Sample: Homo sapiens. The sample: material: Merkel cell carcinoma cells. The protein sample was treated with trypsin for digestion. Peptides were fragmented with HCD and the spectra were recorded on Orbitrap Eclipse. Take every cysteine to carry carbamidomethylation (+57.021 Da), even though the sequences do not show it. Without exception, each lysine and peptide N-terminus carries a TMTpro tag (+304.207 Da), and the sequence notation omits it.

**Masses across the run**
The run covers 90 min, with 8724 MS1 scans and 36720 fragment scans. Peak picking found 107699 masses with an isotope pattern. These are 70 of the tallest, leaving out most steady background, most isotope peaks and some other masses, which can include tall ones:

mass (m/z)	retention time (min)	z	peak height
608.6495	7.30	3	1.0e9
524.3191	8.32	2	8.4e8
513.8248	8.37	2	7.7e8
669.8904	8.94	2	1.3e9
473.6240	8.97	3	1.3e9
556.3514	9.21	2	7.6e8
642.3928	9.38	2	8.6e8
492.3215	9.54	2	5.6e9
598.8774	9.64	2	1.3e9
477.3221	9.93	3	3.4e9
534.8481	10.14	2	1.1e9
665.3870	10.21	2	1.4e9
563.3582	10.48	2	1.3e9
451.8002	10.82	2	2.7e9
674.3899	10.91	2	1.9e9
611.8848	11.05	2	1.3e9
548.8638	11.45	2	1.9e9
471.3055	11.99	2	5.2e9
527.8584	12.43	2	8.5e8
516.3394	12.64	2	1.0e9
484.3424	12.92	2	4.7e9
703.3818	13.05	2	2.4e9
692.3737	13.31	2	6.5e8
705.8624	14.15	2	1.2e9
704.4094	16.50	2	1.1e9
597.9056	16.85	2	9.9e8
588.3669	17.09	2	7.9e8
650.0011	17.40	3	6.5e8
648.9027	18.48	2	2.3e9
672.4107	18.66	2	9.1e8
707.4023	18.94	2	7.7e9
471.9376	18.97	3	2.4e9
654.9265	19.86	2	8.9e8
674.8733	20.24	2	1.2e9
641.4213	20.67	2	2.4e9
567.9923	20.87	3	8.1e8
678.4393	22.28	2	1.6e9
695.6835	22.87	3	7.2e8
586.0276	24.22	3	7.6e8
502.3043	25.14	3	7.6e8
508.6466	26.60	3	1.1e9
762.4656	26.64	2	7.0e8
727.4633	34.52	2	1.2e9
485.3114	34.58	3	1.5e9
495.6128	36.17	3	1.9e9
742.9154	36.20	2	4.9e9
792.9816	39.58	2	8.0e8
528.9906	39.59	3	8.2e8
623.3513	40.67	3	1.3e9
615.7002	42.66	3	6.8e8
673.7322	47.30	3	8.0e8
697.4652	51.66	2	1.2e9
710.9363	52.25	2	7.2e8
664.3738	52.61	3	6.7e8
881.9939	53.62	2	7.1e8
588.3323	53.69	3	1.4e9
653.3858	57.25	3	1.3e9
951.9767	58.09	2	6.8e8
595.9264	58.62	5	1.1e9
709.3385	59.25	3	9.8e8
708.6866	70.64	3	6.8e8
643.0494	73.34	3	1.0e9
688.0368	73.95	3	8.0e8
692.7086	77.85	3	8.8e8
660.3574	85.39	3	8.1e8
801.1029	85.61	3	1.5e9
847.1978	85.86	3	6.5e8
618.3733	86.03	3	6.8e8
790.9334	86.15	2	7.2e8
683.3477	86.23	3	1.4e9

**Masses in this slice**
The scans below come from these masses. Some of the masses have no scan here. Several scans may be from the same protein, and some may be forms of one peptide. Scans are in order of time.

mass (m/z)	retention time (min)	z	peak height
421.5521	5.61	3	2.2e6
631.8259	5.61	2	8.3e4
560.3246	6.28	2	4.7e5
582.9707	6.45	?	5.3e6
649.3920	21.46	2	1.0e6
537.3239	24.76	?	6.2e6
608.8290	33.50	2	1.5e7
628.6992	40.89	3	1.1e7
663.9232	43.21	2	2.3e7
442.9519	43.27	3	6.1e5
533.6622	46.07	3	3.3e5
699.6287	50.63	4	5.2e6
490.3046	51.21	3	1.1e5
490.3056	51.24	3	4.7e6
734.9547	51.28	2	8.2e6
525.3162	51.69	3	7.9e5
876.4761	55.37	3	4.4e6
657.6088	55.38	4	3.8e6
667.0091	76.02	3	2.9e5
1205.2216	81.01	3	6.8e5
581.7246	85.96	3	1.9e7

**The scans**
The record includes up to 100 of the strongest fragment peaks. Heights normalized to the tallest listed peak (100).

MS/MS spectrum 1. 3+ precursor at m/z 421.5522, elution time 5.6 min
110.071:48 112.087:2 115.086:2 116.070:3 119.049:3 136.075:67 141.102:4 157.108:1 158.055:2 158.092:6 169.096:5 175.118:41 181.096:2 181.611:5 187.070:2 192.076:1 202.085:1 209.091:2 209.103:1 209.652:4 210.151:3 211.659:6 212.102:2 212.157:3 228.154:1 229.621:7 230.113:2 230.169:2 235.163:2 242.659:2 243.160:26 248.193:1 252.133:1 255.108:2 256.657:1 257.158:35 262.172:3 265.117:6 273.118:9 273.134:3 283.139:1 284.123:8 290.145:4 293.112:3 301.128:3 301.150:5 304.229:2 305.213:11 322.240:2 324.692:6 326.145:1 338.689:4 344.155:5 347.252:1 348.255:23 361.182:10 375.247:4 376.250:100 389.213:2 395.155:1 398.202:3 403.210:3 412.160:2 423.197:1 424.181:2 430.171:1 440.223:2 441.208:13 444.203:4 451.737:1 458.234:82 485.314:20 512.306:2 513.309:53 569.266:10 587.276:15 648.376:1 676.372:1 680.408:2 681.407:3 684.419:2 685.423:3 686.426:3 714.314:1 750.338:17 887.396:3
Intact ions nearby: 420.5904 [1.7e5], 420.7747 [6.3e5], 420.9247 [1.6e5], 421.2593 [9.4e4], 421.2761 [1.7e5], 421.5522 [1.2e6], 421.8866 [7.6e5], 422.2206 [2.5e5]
Assignment: AHYEPADR (high)
From: Mitogen-activated protein kinase kinase kinase kinase 4 (MAP4K4, O95819)
Explained peaks:
| m/z | ion |
|---|---|
| 110.071 | imm H |
| 112.087 | imm R-NH3 |
| 136.075 | imm Y |
| 141.102 | int. PA-CO |
| 157.108 | y1-H2O |
| 158.092 | y1-NH3 |
| 169.096 | int. PA |
| 175.118 | y1 |
| 181.096 | y3 2+ |
| 187.070 | int. AD |
| 229.621 | y4 2+ |
| 257.158 | b2 2+ |
| 265.117 | int. YE-CO |
| 273.118 | y2-NH3 |
| 273.134 | int. HY-CO |
| 284.123 | int. PAD |
| 290.145 | y2 |
| 293.112 | int. YE |
| 301.128 | int. HY |
| 305.213 | tag ion |
| 338.689 | b3 2+ |
| 344.155 | y3-NH3 |
| 348.255 | a1 |
| 361.182 | y3 |
| 376.250 | b1 |
| 403.210 | b4 2+ |
| 412.160 | int. HYE-H2O |
| 430.171 | int. HYE |
| 440.223 | y4-H2O |
| 441.208 | y4-NH3 |
| 444.203 | y7 2+ |
| 451.737 | b5 2+ |
| 458.234 | y4 |
| 485.314 | a2 |
| 513.309 | b2 |
| 569.266 | y5-H2O |
| 587.276 | y5 |
| 648.376 | a3 |
| 676.372 | b3 |
| 750.338 | y6 |
| 887.396 | y7 |

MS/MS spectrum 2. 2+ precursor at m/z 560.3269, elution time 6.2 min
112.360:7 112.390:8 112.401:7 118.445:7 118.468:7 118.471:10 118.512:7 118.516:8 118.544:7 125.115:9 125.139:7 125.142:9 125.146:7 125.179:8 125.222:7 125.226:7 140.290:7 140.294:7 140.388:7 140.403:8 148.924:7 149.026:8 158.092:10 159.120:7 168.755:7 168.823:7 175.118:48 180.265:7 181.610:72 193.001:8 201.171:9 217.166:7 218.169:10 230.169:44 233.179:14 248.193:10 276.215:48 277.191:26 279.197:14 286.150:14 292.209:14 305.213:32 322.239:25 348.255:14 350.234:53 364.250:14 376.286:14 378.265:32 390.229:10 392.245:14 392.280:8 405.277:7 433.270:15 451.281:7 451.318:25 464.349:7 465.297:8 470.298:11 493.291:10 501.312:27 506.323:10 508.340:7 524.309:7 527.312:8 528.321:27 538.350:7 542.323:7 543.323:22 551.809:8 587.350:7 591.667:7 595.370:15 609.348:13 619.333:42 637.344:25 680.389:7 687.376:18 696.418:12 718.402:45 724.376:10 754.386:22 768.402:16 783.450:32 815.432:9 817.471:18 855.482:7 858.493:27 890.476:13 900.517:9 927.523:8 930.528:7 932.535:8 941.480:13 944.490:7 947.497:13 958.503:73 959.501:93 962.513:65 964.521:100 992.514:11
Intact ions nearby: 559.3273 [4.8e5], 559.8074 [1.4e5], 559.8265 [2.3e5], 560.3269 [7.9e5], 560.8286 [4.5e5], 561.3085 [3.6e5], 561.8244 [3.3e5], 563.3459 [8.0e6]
Assignment: QGEVVQR (fairly high)
From: Negative elongation factor B (NELFB, Q8WX92)
Explained peaks:
| m/z | ion |
|---|---|
| 158.092 | y1-NH3 |
| 175.118 | y1 |
| 286.150 | y2-NH3 |
| 305.213 | tag ion |
| 405.277 | a1 |
| 433.270 | b1 |
| 501.312 | y4 |
| 551.809 | precursor-NH3 2+ |
| 619.333 | b3 |
| 687.376 | y6 |
| 718.402 | b4 |
| 817.471 | b5 |
| 927.523 | b6-H2O |

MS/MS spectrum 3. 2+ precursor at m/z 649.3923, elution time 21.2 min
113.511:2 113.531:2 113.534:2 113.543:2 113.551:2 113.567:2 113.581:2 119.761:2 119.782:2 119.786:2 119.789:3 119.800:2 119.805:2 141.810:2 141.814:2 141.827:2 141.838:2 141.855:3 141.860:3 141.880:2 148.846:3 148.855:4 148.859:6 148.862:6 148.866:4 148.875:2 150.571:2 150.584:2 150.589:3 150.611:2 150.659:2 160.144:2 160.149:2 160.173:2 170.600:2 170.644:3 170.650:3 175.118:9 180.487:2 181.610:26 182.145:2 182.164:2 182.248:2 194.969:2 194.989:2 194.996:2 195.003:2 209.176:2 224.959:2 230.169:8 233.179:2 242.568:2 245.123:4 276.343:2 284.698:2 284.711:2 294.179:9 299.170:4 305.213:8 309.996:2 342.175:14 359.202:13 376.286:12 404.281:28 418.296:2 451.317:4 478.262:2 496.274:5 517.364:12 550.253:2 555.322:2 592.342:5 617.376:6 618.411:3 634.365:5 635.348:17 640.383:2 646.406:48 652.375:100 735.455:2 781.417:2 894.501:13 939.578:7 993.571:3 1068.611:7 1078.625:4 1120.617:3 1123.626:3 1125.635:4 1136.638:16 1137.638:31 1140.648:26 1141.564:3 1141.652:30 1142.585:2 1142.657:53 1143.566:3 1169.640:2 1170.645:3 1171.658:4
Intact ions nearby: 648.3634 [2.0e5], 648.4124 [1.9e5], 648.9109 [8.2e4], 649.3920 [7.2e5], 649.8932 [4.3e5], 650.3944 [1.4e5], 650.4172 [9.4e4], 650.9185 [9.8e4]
Assignment: VLEPPVPSR (high)
From: Mitogen-activated protein kinase kinase kinase kinase 4 (MAP4K4, O95819)
Explained peaks:
| m/z | ion |
|---|---|
| 175.118 | y1 |
| 245.123 | y2-NH3 |
| 294.179 | int. PPV |
| 305.213 | tag ion |
| 342.175 | y3-NH3 |
| 359.202 | y3 |
| 376.286 | a1 |
| 404.281 | b1 |
| 478.262 | int. PPVPS |
| 517.364 | b2 |
| 555.322 | y5 |
| 618.411 | a3 |
| 634.365 | y6-H2O |
| 635.348 | y6-NH3 |
| 640.383 | precursor-H2O 2+ |
| 646.406 | b3 |
| 652.375 | y6 |
| 781.417 | y7 |
| 894.501 | y8 |
| 939.578 | b6 |

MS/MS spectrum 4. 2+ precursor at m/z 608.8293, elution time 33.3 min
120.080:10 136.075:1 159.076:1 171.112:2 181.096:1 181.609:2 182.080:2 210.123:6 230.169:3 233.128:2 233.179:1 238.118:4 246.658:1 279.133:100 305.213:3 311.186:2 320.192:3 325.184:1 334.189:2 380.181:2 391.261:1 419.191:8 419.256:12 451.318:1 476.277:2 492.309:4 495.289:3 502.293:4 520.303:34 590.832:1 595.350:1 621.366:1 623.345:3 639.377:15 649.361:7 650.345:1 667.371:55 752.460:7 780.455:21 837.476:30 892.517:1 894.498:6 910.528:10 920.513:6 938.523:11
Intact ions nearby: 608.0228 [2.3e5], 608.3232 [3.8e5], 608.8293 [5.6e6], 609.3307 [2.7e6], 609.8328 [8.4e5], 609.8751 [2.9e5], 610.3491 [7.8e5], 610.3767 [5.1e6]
Assignment: NTFIGTPY (high)
From: Mitogen-activated protein kinase kinase kinase kinase 4 (MAP4K4, O95819) (or a close relative)
Explained peaks:
| m/z | ion |
|---|---|
| 120.080 | imm F |
| 136.075 | imm Y |
| 159.076 | int. GT |
| 171.112 | int. IG |
| 182.080 | y1 |
| 279.133 | y2 |
| 305.213 | tag ion |
| 380.181 | y3 |
| 391.261 | a1 |
| 419.191 | y4-H2O |
| 419.256 | b1 |
| 492.309 | a2 |
| 502.293 | b2-H2O |
| 520.303 | b2 |
| 639.377 | a3 |
| 649.361 | b3-H2O |
| 650.345 | b3-NH3 |
| 667.371 | b3 |
| 752.460 | a4 |
| 780.455 | b4 |
| 837.476 | b5 |
| 910.528 | a6 |
| 920.513 | b6-H2O |
| 938.523 | b6 |

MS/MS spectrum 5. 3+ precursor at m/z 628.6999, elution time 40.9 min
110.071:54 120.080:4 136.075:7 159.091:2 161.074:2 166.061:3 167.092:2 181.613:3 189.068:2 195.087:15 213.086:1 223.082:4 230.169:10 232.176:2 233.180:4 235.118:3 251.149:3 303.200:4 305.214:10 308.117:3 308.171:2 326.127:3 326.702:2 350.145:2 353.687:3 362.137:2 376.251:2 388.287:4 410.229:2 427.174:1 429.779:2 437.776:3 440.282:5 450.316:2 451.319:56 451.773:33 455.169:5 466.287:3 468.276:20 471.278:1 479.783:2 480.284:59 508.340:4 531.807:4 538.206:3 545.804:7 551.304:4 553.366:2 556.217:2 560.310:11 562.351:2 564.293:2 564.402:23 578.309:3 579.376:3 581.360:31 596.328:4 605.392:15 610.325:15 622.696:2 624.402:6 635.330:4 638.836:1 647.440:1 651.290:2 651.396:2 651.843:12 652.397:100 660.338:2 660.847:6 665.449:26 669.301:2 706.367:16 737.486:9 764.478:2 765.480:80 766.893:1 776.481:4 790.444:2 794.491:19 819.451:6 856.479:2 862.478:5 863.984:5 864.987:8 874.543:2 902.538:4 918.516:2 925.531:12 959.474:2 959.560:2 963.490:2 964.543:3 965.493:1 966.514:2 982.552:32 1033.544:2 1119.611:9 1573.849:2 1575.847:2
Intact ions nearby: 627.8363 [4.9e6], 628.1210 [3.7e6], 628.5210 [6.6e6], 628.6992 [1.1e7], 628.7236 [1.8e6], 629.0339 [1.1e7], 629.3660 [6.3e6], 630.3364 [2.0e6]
Assignment: YLAIHGMETLK (high)
From: Zinc finger protein 346 (ZNF346, Q9UL40)
Explained peaks:
| m/z | ion |
|---|---|
| 110.071 | imm H |
| 136.075 | imm Y |
| 161.074 | int. GM-CO |
| 167.092 | int. HG-CO |
| 189.068 | int. GM |
| 195.087 | int. HG |
| 251.149 | int. IH |
| 305.214 | tag ion |
| 308.171 | int. IHG |
| 326.127 | int. HGM |
| 362.137 | int. MET |
| 440.282 | a1 |
| 451.319 | y1 |
| 451.773 | b5 2+ |
| 455.169 | int. HGME |
| 468.276 | b1 |
| 471.278 | b6-H2O 2+ |
| 480.284 | b6 2+ |
| 545.804 | b7 2+ |
| 551.304 | y7-H2O 2+ |
| 553.366 | a2 |
| 560.310 | y7 2+ |
| 564.402 | y2 |
| 581.360 | b2 |
| 610.325 | b8 2+ |
| 622.696 | precursor-H2O 3+ |
| 624.402 | a3 |
| 647.440 | y3-H2O |
| 651.843 | b9-H2O 2+ |
| 652.397 | b3 |
| 660.847 | b9 2+ |
| 665.449 | y3 |
| 737.486 | a4 |
| 765.480 | b4 |
| 776.481 | y4-H2O |
| 794.491 | y4 |
| 874.543 | a5 |
| 902.538 | b5 |
| 925.531 | y5 |
| 959.560 | b6 |
| 964.543 | y6-H2O |
| 982.552 | y6 |
| 1119.611 | y7 |

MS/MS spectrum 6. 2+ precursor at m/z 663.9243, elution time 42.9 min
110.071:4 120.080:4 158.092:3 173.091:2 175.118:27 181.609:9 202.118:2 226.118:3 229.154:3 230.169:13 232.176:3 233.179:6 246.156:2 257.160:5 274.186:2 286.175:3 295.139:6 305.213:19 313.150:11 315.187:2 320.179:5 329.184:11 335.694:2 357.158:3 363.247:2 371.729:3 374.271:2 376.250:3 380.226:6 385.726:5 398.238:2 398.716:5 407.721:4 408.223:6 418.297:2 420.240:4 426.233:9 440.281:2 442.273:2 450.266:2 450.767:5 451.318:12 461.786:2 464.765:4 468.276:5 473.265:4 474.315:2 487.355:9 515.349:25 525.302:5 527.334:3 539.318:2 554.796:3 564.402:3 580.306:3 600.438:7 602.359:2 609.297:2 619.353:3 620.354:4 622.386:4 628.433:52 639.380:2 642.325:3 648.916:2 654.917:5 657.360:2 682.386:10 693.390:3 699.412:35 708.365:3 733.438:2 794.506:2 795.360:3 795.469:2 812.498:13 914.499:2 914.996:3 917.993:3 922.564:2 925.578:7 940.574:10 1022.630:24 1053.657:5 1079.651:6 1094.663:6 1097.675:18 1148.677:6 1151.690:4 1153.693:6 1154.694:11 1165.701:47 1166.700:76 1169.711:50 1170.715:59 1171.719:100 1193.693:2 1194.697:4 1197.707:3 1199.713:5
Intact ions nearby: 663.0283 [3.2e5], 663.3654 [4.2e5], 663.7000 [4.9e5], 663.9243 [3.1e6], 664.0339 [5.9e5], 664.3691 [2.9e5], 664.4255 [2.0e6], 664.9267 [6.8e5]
Assignment: PLLPSQLVR (high)
From: Insulin-degrading enzyme (IDE, P14735)
Explained peaks:
| m/z | ion |
|---|---|
| 158.092 | y1-NH3 |
| 175.118 | y1 |
| 257.160 | y2-NH3 |
| 274.186 | y2 |
| 295.139 | int. PSQ-H2O |
| 305.213 | tag ion |
| 313.150 | int. PSQ |
| 374.271 | a1 |
| 398.238 | y7-NH3 2+ |
| 426.233 | int. LPSQ |
| 487.355 | a2 |
| 515.349 | b2 |
| 525.302 | int. PSQLV |
| 600.438 | a3 |
| 602.359 | y5 |
| 628.433 | b3 |
| 654.917 | precursor-H2O 2+ |
| 682.386 | y6-NH3 |
| 699.412 | y6 |
| 794.506 | b5-H2O |
| 795.469 | y7-NH3 |
| 812.498 | y7 |
| 922.564 | b6-H2O |
| 925.578 | y8 |
| 940.574 | b6 |
| 1053.657 | b7 |

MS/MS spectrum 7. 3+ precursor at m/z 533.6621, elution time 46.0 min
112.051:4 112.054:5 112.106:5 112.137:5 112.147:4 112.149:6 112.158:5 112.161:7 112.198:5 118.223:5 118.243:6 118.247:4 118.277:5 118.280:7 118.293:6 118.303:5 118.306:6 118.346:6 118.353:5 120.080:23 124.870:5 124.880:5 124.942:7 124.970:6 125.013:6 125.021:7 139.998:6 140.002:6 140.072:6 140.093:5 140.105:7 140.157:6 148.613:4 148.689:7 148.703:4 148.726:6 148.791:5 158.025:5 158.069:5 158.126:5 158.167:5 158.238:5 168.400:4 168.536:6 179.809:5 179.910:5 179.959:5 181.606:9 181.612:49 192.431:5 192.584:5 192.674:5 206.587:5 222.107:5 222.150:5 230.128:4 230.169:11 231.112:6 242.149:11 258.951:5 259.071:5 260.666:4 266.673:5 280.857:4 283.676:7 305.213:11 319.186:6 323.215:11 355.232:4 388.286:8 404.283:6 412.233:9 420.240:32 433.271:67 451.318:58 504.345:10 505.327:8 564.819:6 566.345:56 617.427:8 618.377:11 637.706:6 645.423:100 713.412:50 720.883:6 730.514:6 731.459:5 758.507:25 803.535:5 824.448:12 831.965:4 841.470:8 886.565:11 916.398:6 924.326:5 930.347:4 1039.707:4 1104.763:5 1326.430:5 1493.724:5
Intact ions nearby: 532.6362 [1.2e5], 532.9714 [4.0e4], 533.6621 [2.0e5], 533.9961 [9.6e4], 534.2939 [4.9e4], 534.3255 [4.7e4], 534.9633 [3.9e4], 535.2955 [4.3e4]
Assignment: QVLLQFDK (high)
From: Transcription initiation factor IIA subunit 2 (GTF2A2, P52657)
Explained peaks:
| m/z | ion |
|---|---|
| 120.080 | imm F |
| 242.149 | int. LQ |
| 283.676 | y2 2+ |
| 305.213 | tag ion |
| 355.232 | int. LLQ |
| 412.233 | y4-H2O 2+ |
| 433.271 | b1 |
| 451.318 | y1 |
| 504.345 | a2 |
| 566.345 | y2 |
| 617.427 | a3 |
| 645.423 | b3 |
| 713.412 | y3 |
| 730.514 | a4 |
| 758.507 | b4 |
| 824.448 | y4-NH3 |
| 841.470 | y4 |
| 886.565 | b5 |

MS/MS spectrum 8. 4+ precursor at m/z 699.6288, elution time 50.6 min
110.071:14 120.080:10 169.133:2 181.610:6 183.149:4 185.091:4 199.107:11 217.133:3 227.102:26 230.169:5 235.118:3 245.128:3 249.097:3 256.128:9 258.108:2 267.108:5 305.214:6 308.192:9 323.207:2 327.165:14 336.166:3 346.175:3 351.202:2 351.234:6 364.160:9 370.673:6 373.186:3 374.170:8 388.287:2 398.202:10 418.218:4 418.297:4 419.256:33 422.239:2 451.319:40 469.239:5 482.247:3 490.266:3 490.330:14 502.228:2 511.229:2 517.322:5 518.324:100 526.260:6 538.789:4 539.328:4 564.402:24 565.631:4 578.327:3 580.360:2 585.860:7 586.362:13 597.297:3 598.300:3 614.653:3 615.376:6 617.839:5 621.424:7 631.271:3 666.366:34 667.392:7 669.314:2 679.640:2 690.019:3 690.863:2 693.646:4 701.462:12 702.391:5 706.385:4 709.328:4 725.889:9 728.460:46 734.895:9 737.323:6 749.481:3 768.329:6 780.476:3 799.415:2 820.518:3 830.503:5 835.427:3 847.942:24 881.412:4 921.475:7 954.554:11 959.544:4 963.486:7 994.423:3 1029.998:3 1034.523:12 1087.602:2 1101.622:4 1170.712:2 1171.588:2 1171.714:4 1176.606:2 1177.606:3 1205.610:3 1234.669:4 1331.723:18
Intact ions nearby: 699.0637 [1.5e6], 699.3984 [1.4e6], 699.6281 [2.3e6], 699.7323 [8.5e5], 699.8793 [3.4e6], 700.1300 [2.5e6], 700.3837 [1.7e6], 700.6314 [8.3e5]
Assignment: NVPLPEFPEHPFQEEHLK (high)
From: Insulin-degrading enzyme (IDE, P14735)
Explained peaks:
| m/z | ion |
|---|---|
| 110.071 | imm H |
| 120.080 | imm F |
| 199.107 | int. PE-CO |
| 217.133 | int. FP-CO |
| 227.102 | int. PE |
| 235.118 | int. HP |
| 245.128 | int. FP |
| 249.097 | int. EH-H2O |
| 258.108 | int. QE |
| 267.108 | int. EH |
| 305.214 | tag ion |
| 351.234 | y3 2+ |
| 364.160 | int. PEH |
| 373.186 | int. PFQ |
| 374.170 | int. PEF |
| 419.256 | b1 |
| 451.319 | y1 |
| 490.266 | y9 3+ |
| 490.330 | a2 |
| 502.228 | int. PFQE |
| 511.229 | int. FPEH |
| 518.324 | b2 |
| 564.402 | y2 |
| 565.631 | y11 3+ |
| 614.653 | y12 3+ |
| 615.376 | b3 |
| 617.839 | y7 2+ |
| 631.271 | int. PFQEE |
| 666.366 | y8 2+ |
| 690.019 | y14 3+ |
| 701.462 | y3 |
| 725.889 | y9-H2O 2+ |
| 728.460 | b4 |
| 734.895 | y9 2+ |
| 737.323 | int. PEFPEH |
| 768.329 | int. PFQEEH |
| 799.415 | y10 2+ |
| 830.503 | y4 |
| 847.942 | y11 2+ |
| 921.475 | y12 2+ |
| 954.554 | b6 |
| 959.544 | y5 |
| 1034.523 | y14 2+ |
| 1087.602 | y6 |
| 1101.622 | b7 |
| 1234.669 | y7 |
| 1331.723 | y8 |
Another precursor seems to contribute: LCQEQLELLSEK (3+), giving b2 578.327, y2 580.360, y3 667.392, b3 706.385, y4 780.476, b4 835.427, b5 963.486, b7 1205.610

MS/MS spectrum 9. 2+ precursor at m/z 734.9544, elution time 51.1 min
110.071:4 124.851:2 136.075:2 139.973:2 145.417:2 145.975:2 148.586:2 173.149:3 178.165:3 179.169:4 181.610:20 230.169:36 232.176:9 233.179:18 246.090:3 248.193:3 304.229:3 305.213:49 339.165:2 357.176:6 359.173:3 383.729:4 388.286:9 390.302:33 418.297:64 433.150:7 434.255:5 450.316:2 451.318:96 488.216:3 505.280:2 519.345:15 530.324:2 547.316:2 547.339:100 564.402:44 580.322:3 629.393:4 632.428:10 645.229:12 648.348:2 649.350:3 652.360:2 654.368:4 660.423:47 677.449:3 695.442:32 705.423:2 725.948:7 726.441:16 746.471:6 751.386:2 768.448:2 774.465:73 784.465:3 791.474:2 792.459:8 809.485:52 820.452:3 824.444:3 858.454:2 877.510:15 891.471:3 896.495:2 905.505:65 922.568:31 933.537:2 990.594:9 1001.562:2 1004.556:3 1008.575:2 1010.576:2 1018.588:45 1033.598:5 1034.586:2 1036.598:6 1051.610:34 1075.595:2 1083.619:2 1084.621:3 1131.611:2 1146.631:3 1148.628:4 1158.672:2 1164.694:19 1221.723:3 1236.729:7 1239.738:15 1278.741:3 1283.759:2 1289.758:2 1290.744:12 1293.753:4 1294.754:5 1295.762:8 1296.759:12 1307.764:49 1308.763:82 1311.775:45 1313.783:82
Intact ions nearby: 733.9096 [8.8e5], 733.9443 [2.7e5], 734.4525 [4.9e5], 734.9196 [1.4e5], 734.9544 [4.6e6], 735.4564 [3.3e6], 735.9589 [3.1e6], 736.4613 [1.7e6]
Assignment: LEINMLK (high)
From: Mitogen-activated protein kinase kinase kinase kinase 4 (MAP4K4, O95819)
Explained peaks:
| m/z | ion |
|---|---|
| 246.090 | int. NM |
| 305.213 | tag ion |
| 339.165 | int. EIN-H2O |
| 357.176 | int. EIN |
| 359.173 | int. INM |
| 390.302 | a1 |
| 418.297 | b1 |
| 451.318 | y1 |
| 488.216 | int. EINM |
| 519.345 | a2 |
| 547.339 | b2 |
| 564.402 | y2 |
| 632.428 | a3 |
| 660.423 | b3 |
| 695.442 | y3 |
| 725.948 | precursor-H2O 2+ |
| 726.441 | precursor-NH3 2+ |
| 746.471 | a4 |
| 774.465 | b4 |
| 791.474 | y4-H2O |
| 792.459 | y4-NH3 |
| 809.485 | y4 |
| 877.510 | a5 |
| 905.505 | b5 |
| 922.568 | y5 |
| 990.594 | a6 |
| 1001.562 | b6-NH3 |
| 1018.588 | b6 |
| 1033.598 | y6-H2O |
| 1034.586 | y6-NH3 |
| 1051.610 | y6 |

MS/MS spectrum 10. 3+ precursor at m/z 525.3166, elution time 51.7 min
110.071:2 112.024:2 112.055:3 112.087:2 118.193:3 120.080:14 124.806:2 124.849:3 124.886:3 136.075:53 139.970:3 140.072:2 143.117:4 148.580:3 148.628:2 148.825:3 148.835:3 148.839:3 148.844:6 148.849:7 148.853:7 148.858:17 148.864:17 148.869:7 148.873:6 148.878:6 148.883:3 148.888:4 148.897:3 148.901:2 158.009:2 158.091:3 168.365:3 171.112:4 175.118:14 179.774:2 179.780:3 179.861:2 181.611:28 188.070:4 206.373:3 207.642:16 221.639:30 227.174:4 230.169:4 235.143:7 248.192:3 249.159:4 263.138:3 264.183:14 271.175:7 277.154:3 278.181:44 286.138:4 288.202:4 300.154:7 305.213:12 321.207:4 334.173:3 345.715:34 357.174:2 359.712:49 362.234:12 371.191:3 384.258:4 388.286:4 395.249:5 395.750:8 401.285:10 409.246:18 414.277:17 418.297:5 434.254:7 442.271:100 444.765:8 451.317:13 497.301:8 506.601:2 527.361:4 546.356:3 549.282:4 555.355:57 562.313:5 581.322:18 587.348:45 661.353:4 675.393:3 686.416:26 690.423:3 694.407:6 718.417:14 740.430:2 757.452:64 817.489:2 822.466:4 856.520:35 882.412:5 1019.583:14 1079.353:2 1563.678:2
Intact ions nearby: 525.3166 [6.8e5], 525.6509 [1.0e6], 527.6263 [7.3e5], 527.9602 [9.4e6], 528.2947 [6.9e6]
Assignment: HLYVAVGELLR (high)
From: General transcription factor IIH subunit 1 (GTF2H1, P32780)
Explained peaks:
| m/z | ion |
|---|---|
| 110.071 | imm H |
| 112.087 | imm R-NH3 |
| 136.075 | imm Y |
| 143.117 | int. VA-CO |
| 158.091 | y1-NH3 |
| 171.112 | int. VA |
| 175.118 | y1 |
| 221.639 | b1 2+ |
| 227.174 | int. LL |
| 235.143 | int. YV-CO |
| 249.159 | int. LY-CO |
| 263.138 | int. YV |
| 271.175 | y2-NH3 |
| 277.154 | int. LY |
| 278.181 | b2 2+ |
| 286.138 | int. VGE |
| 288.202 | y2 |
| 300.154 | int. GEL |
| 305.213 | tag ion |
| 334.173 | int. YVA |
| 357.174 | int. AVGE |
| 359.712 | b3 2+ |
| 384.258 | y3-NH3 |
| 401.285 | y3 |
| 409.246 | b4 2+ |
| 414.277 | a1 |
| 442.271 | b1 |
| 444.765 | b5 2+ |
| 527.361 | a2 |
| 555.355 | b2 |
| 587.348 | y5 |
| 686.416 | y6 |
| 690.423 | a3 |
| 718.417 | b3 |
| 740.430 | y7-NH3 |
| 757.452 | y7 |
| 817.489 | b4 |
| 856.520 | y8 |
| 1019.583 | y9 |

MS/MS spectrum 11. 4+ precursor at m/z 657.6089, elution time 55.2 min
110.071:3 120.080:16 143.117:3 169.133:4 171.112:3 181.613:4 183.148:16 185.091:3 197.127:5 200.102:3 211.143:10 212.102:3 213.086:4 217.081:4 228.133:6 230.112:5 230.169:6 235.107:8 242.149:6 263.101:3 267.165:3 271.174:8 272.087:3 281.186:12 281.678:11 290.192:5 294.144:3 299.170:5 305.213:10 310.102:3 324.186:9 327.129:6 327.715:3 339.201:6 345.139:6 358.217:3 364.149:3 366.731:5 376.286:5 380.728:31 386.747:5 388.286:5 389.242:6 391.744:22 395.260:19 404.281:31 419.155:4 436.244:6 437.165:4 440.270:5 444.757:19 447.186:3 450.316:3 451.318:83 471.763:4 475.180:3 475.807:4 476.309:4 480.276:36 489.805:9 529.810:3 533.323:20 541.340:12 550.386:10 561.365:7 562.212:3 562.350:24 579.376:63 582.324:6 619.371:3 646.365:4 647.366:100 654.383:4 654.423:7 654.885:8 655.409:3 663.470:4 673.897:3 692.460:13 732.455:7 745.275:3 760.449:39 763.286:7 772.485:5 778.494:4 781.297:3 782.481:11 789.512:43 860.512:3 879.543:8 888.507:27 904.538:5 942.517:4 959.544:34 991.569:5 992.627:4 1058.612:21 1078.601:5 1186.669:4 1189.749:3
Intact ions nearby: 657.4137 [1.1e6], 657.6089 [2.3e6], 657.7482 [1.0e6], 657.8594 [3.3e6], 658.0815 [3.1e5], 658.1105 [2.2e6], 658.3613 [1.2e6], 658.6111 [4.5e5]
Assignment: VENLQAVQTDFSSDPLQK (high)
From: Guanine nucleotide-exchange factor SEC12 (PREB, Q9HCU5)
Explained peaks:
| m/z | ion |
|---|---|
| 120.080 | imm F |
| 143.117 | int. AV-CO |
| 171.112 | int. AV |
| 183.148 | int. PL-CO |
| 185.091 | int. DP-CO |
| 200.102 | int. QA |
| 211.143 | int. PL |
| 212.102 | int. QT-H2O |
| 213.086 | int. DP |
| 217.081 | int. TD |
| 228.133 | int. NL |
| 230.112 | int. QT |
| 235.107 | int. FS |
| 242.149 | int. LQ |
| 263.101 | int. DF |
| 281.678 | y2-NH3 2+ |
| 290.192 | y2 2+ |
| 299.170 | int. QAV |
| 305.213 | tag ion |
| 327.129 | int. QTD-H2O |
| 339.201 | int. PLQ |
| 345.139 | int. QTD |
| 364.149 | int. TDF |
| 376.286 | a1 |
| 386.747 | y4-NH3 2+ |
| 395.260 | y4 2+ |
| 404.281 | b1 |
| 437.165 | int. DFSS |
| 451.318 | y1 |
| 533.323 | b2 |
| 561.365 | y2-H2O |
| 562.350 | y2-NH3 |
| 579.376 | y2 |
| 619.371 | a3 |
| 647.366 | b3 |
| 692.460 | y3 |
| 732.455 | a4 |
| 760.449 | b4 |
| 772.485 | y4-NH3 |
| 789.512 | y4 |
| 860.512 | a5 |
| 888.507 | b5 |
| 904.538 | y5 |
| 942.517 | b6-NH3 |
| 959.544 | b6 |
| 991.569 | y6 |
| 1058.612 | b7 |
| 1078.601 | y7 |
| 1186.669 | b8 |
Another precursor seems to contribute: VHIQPVITDLVK (3+), giving b2 541.340, y2 550.386, b3 654.423, y3 663.470, y4 778.494, b4 782.481, y5 879.543, y6 992.627

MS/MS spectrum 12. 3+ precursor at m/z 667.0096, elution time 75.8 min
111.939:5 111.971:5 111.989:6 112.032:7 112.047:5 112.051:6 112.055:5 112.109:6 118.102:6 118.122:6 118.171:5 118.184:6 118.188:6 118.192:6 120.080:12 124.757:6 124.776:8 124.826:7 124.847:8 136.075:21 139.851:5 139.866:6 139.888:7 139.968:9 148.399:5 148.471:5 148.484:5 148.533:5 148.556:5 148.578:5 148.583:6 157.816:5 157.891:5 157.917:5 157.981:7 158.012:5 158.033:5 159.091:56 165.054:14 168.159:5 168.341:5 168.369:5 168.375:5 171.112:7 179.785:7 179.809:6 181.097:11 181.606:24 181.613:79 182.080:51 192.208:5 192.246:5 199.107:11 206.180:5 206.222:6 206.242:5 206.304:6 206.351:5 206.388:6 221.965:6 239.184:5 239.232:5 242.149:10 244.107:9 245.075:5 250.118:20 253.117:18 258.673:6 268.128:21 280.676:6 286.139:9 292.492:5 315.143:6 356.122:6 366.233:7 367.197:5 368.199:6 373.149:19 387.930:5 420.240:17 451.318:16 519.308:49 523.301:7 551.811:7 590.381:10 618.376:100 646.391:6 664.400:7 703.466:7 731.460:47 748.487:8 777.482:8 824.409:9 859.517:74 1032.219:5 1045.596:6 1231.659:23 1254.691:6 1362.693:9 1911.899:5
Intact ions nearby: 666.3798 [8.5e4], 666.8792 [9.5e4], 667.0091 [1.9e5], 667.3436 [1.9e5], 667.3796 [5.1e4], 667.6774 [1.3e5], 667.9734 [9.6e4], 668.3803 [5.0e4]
Assignment: DVVLQWGEMPTSVAY (high)
From: Mitogen-activated protein kinase kinase kinase kinase 4 (MAP4K4, O95819) (or a close relative)
Explained peaks:
| m/z | ion |
|---|---|
| 136.075 | imm Y |
| 159.091 | imm W |
| 171.112 | int. VA |
| 181.097 | int. PT-H2O |
| 182.080 | y1 |
| 199.107 | int. PT |
| 242.149 | int. LQ |
| 244.107 | int. WG |
| 253.117 | y2 |
| 268.128 | int. PTS-H2O |
| 286.139 | int. PTS |
| 315.143 | int. QW |
| 373.149 | int. WGE |
| 420.240 | b1 |
| 519.308 | b2 |
| 590.381 | a3 |
| 618.376 | b3 |
| 703.466 | a4 |
| 731.460 | b4 |
| 859.517 | b5 |
| 1045.596 | b6 |
| 1231.659 | b8 |
| 1362.693 | b9 |

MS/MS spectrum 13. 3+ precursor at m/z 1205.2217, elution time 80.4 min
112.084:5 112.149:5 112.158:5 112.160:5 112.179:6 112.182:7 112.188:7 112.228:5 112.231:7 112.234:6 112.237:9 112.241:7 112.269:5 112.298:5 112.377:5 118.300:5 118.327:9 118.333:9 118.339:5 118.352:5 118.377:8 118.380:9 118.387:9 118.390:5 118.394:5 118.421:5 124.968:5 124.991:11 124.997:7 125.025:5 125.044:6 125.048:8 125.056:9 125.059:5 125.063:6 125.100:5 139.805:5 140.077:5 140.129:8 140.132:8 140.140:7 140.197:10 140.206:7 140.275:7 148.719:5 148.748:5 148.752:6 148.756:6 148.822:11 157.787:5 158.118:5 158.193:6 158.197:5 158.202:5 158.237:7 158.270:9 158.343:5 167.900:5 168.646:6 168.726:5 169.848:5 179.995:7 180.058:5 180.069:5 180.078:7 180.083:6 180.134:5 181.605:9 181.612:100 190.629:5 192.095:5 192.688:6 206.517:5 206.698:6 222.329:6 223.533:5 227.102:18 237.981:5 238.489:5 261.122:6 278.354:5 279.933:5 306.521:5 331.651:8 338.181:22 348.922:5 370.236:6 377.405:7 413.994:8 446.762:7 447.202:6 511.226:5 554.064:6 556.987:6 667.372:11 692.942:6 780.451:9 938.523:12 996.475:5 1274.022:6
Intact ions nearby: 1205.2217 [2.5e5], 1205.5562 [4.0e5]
Against scan 4, the neutral mass is about 2397.00 Da heavier. Shared peaks include that scan's b3, b4 and b6.
Assignment: NTFIGTPYWMAPEVIACDENPDATYDYR (low)
From: Mitogen-activated protein kinase kinase kinase kinase 4 (MAP4K4, O95819) (or a close relative), if the peptide is right
Explained peaks:
| m/z | ion |
|---|---|
| 338.181 | y2 |
| 667.372 | b3 |
| 780.451 | b4 |
| 938.523 | b6 |

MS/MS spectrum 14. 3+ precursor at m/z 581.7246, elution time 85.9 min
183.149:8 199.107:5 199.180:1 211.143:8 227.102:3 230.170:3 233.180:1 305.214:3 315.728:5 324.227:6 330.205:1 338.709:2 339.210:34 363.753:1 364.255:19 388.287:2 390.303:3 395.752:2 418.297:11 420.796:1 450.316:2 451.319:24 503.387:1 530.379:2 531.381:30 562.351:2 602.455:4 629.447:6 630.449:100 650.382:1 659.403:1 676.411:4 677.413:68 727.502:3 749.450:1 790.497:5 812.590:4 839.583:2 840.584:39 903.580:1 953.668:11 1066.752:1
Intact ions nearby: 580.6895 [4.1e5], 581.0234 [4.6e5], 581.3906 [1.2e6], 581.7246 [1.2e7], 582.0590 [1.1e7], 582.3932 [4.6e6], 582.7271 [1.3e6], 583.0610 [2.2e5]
Assignment: LLVPILLPEK (high)
From: Mannose-P-dolichol utilization defect 1 protein (MPDU1, O75352)
Explained peaks:
| m/z | ion |
|---|---|
| 183.149 | int. PI-CO |
| 199.107 | int. PE-CO |
| 211.143 | int. PI |
| 227.102 | int. PE |
| 305.214 | tag ion |
| 324.227 | int. PIL |
| 330.205 | y3-H2O 2+ |
| 339.210 | y3 2+ |
| 390.303 | a1 |
| 395.752 | y4 2+ |
| 418.297 | b1 |
| 451.319 | y1 |
| 503.387 | a2 |
| 531.381 | b2 |
| 562.351 | y2-H2O |
| 602.455 | a3 |
| 630.449 | b3 |
| 659.403 | y3-H2O |
| 677.413 | y3 |
| 727.502 | b4 |
| 790.497 | y4 |
| 812.590 | a5 |
| 840.584 | b5 |
| 903.580 | y5 |
| 953.668 | b6 |
| 1066.752 | b7 |

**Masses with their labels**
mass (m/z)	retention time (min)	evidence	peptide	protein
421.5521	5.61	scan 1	AHYEPADR	MAP4K4
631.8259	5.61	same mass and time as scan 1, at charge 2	AHYEPADR	MAP4K4
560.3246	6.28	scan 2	QGEVVQR	NELFB
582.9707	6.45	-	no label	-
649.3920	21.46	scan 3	VLEPPVPSR	MAP4K4
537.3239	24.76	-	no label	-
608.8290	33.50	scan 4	NTFIGTPY	MAP4K4 (or a close relative)
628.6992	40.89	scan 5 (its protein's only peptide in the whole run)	YLAIHGMETLK	ZNF346 (rests on one peptide)
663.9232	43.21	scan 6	PLLPSQLVR	IDE
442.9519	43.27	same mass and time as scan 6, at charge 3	PLLPSQLVR	IDE
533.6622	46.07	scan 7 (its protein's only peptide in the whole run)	QVLLQFDK	GTF2A2 (rests on one peptide)
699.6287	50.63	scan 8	NVPLPEFPEHPFQEEHLK	IDE
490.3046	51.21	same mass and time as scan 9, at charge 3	LEINMLK	MAP4K4
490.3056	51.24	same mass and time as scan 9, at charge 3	LEINMLK	MAP4K4
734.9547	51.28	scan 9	LEINMLK	MAP4K4
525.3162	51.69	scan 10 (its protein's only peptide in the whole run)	HLYVAVGELLR	GTF2H1 (rests on one peptide)
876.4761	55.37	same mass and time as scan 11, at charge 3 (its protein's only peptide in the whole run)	VENLQAVQTDFSSDPLQK	PREB (rests on one peptide)
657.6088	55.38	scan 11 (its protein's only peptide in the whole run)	VENLQAVQTDFSSDPLQK	PREB (rests on one peptide)
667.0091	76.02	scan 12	DVVLQWGEMPTSVAY	MAP4K4 (or a close relative)
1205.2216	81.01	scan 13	NTFIGTPYWMAPEVIACDENPDATYDYR (uncertain)	MAP4K4 (or a close relative), if the peptide is right
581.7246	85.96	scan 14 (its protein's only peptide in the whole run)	LLVPILLPEK	MPDU1 (rests on one peptide)

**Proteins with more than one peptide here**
- Scans 1, 3, 4, 9 and 12: 5 peptides of Mitogen-activated protein kinase kinase kinase kinase 4 (MAP4K4, O95819). These scans cover residues 68-74, 186-193, 558-565, 591-599 and 1153-1167 of its 1239 residues. 2 of the peptides could also come from a close relative. Scan 13 may belong here too.
- Scans 6 and 8: 2 peptides of Insulin-degrading enzyme (IDE, P14735). These scans cover residues 282-299 and 757-765 of its 1019 residues.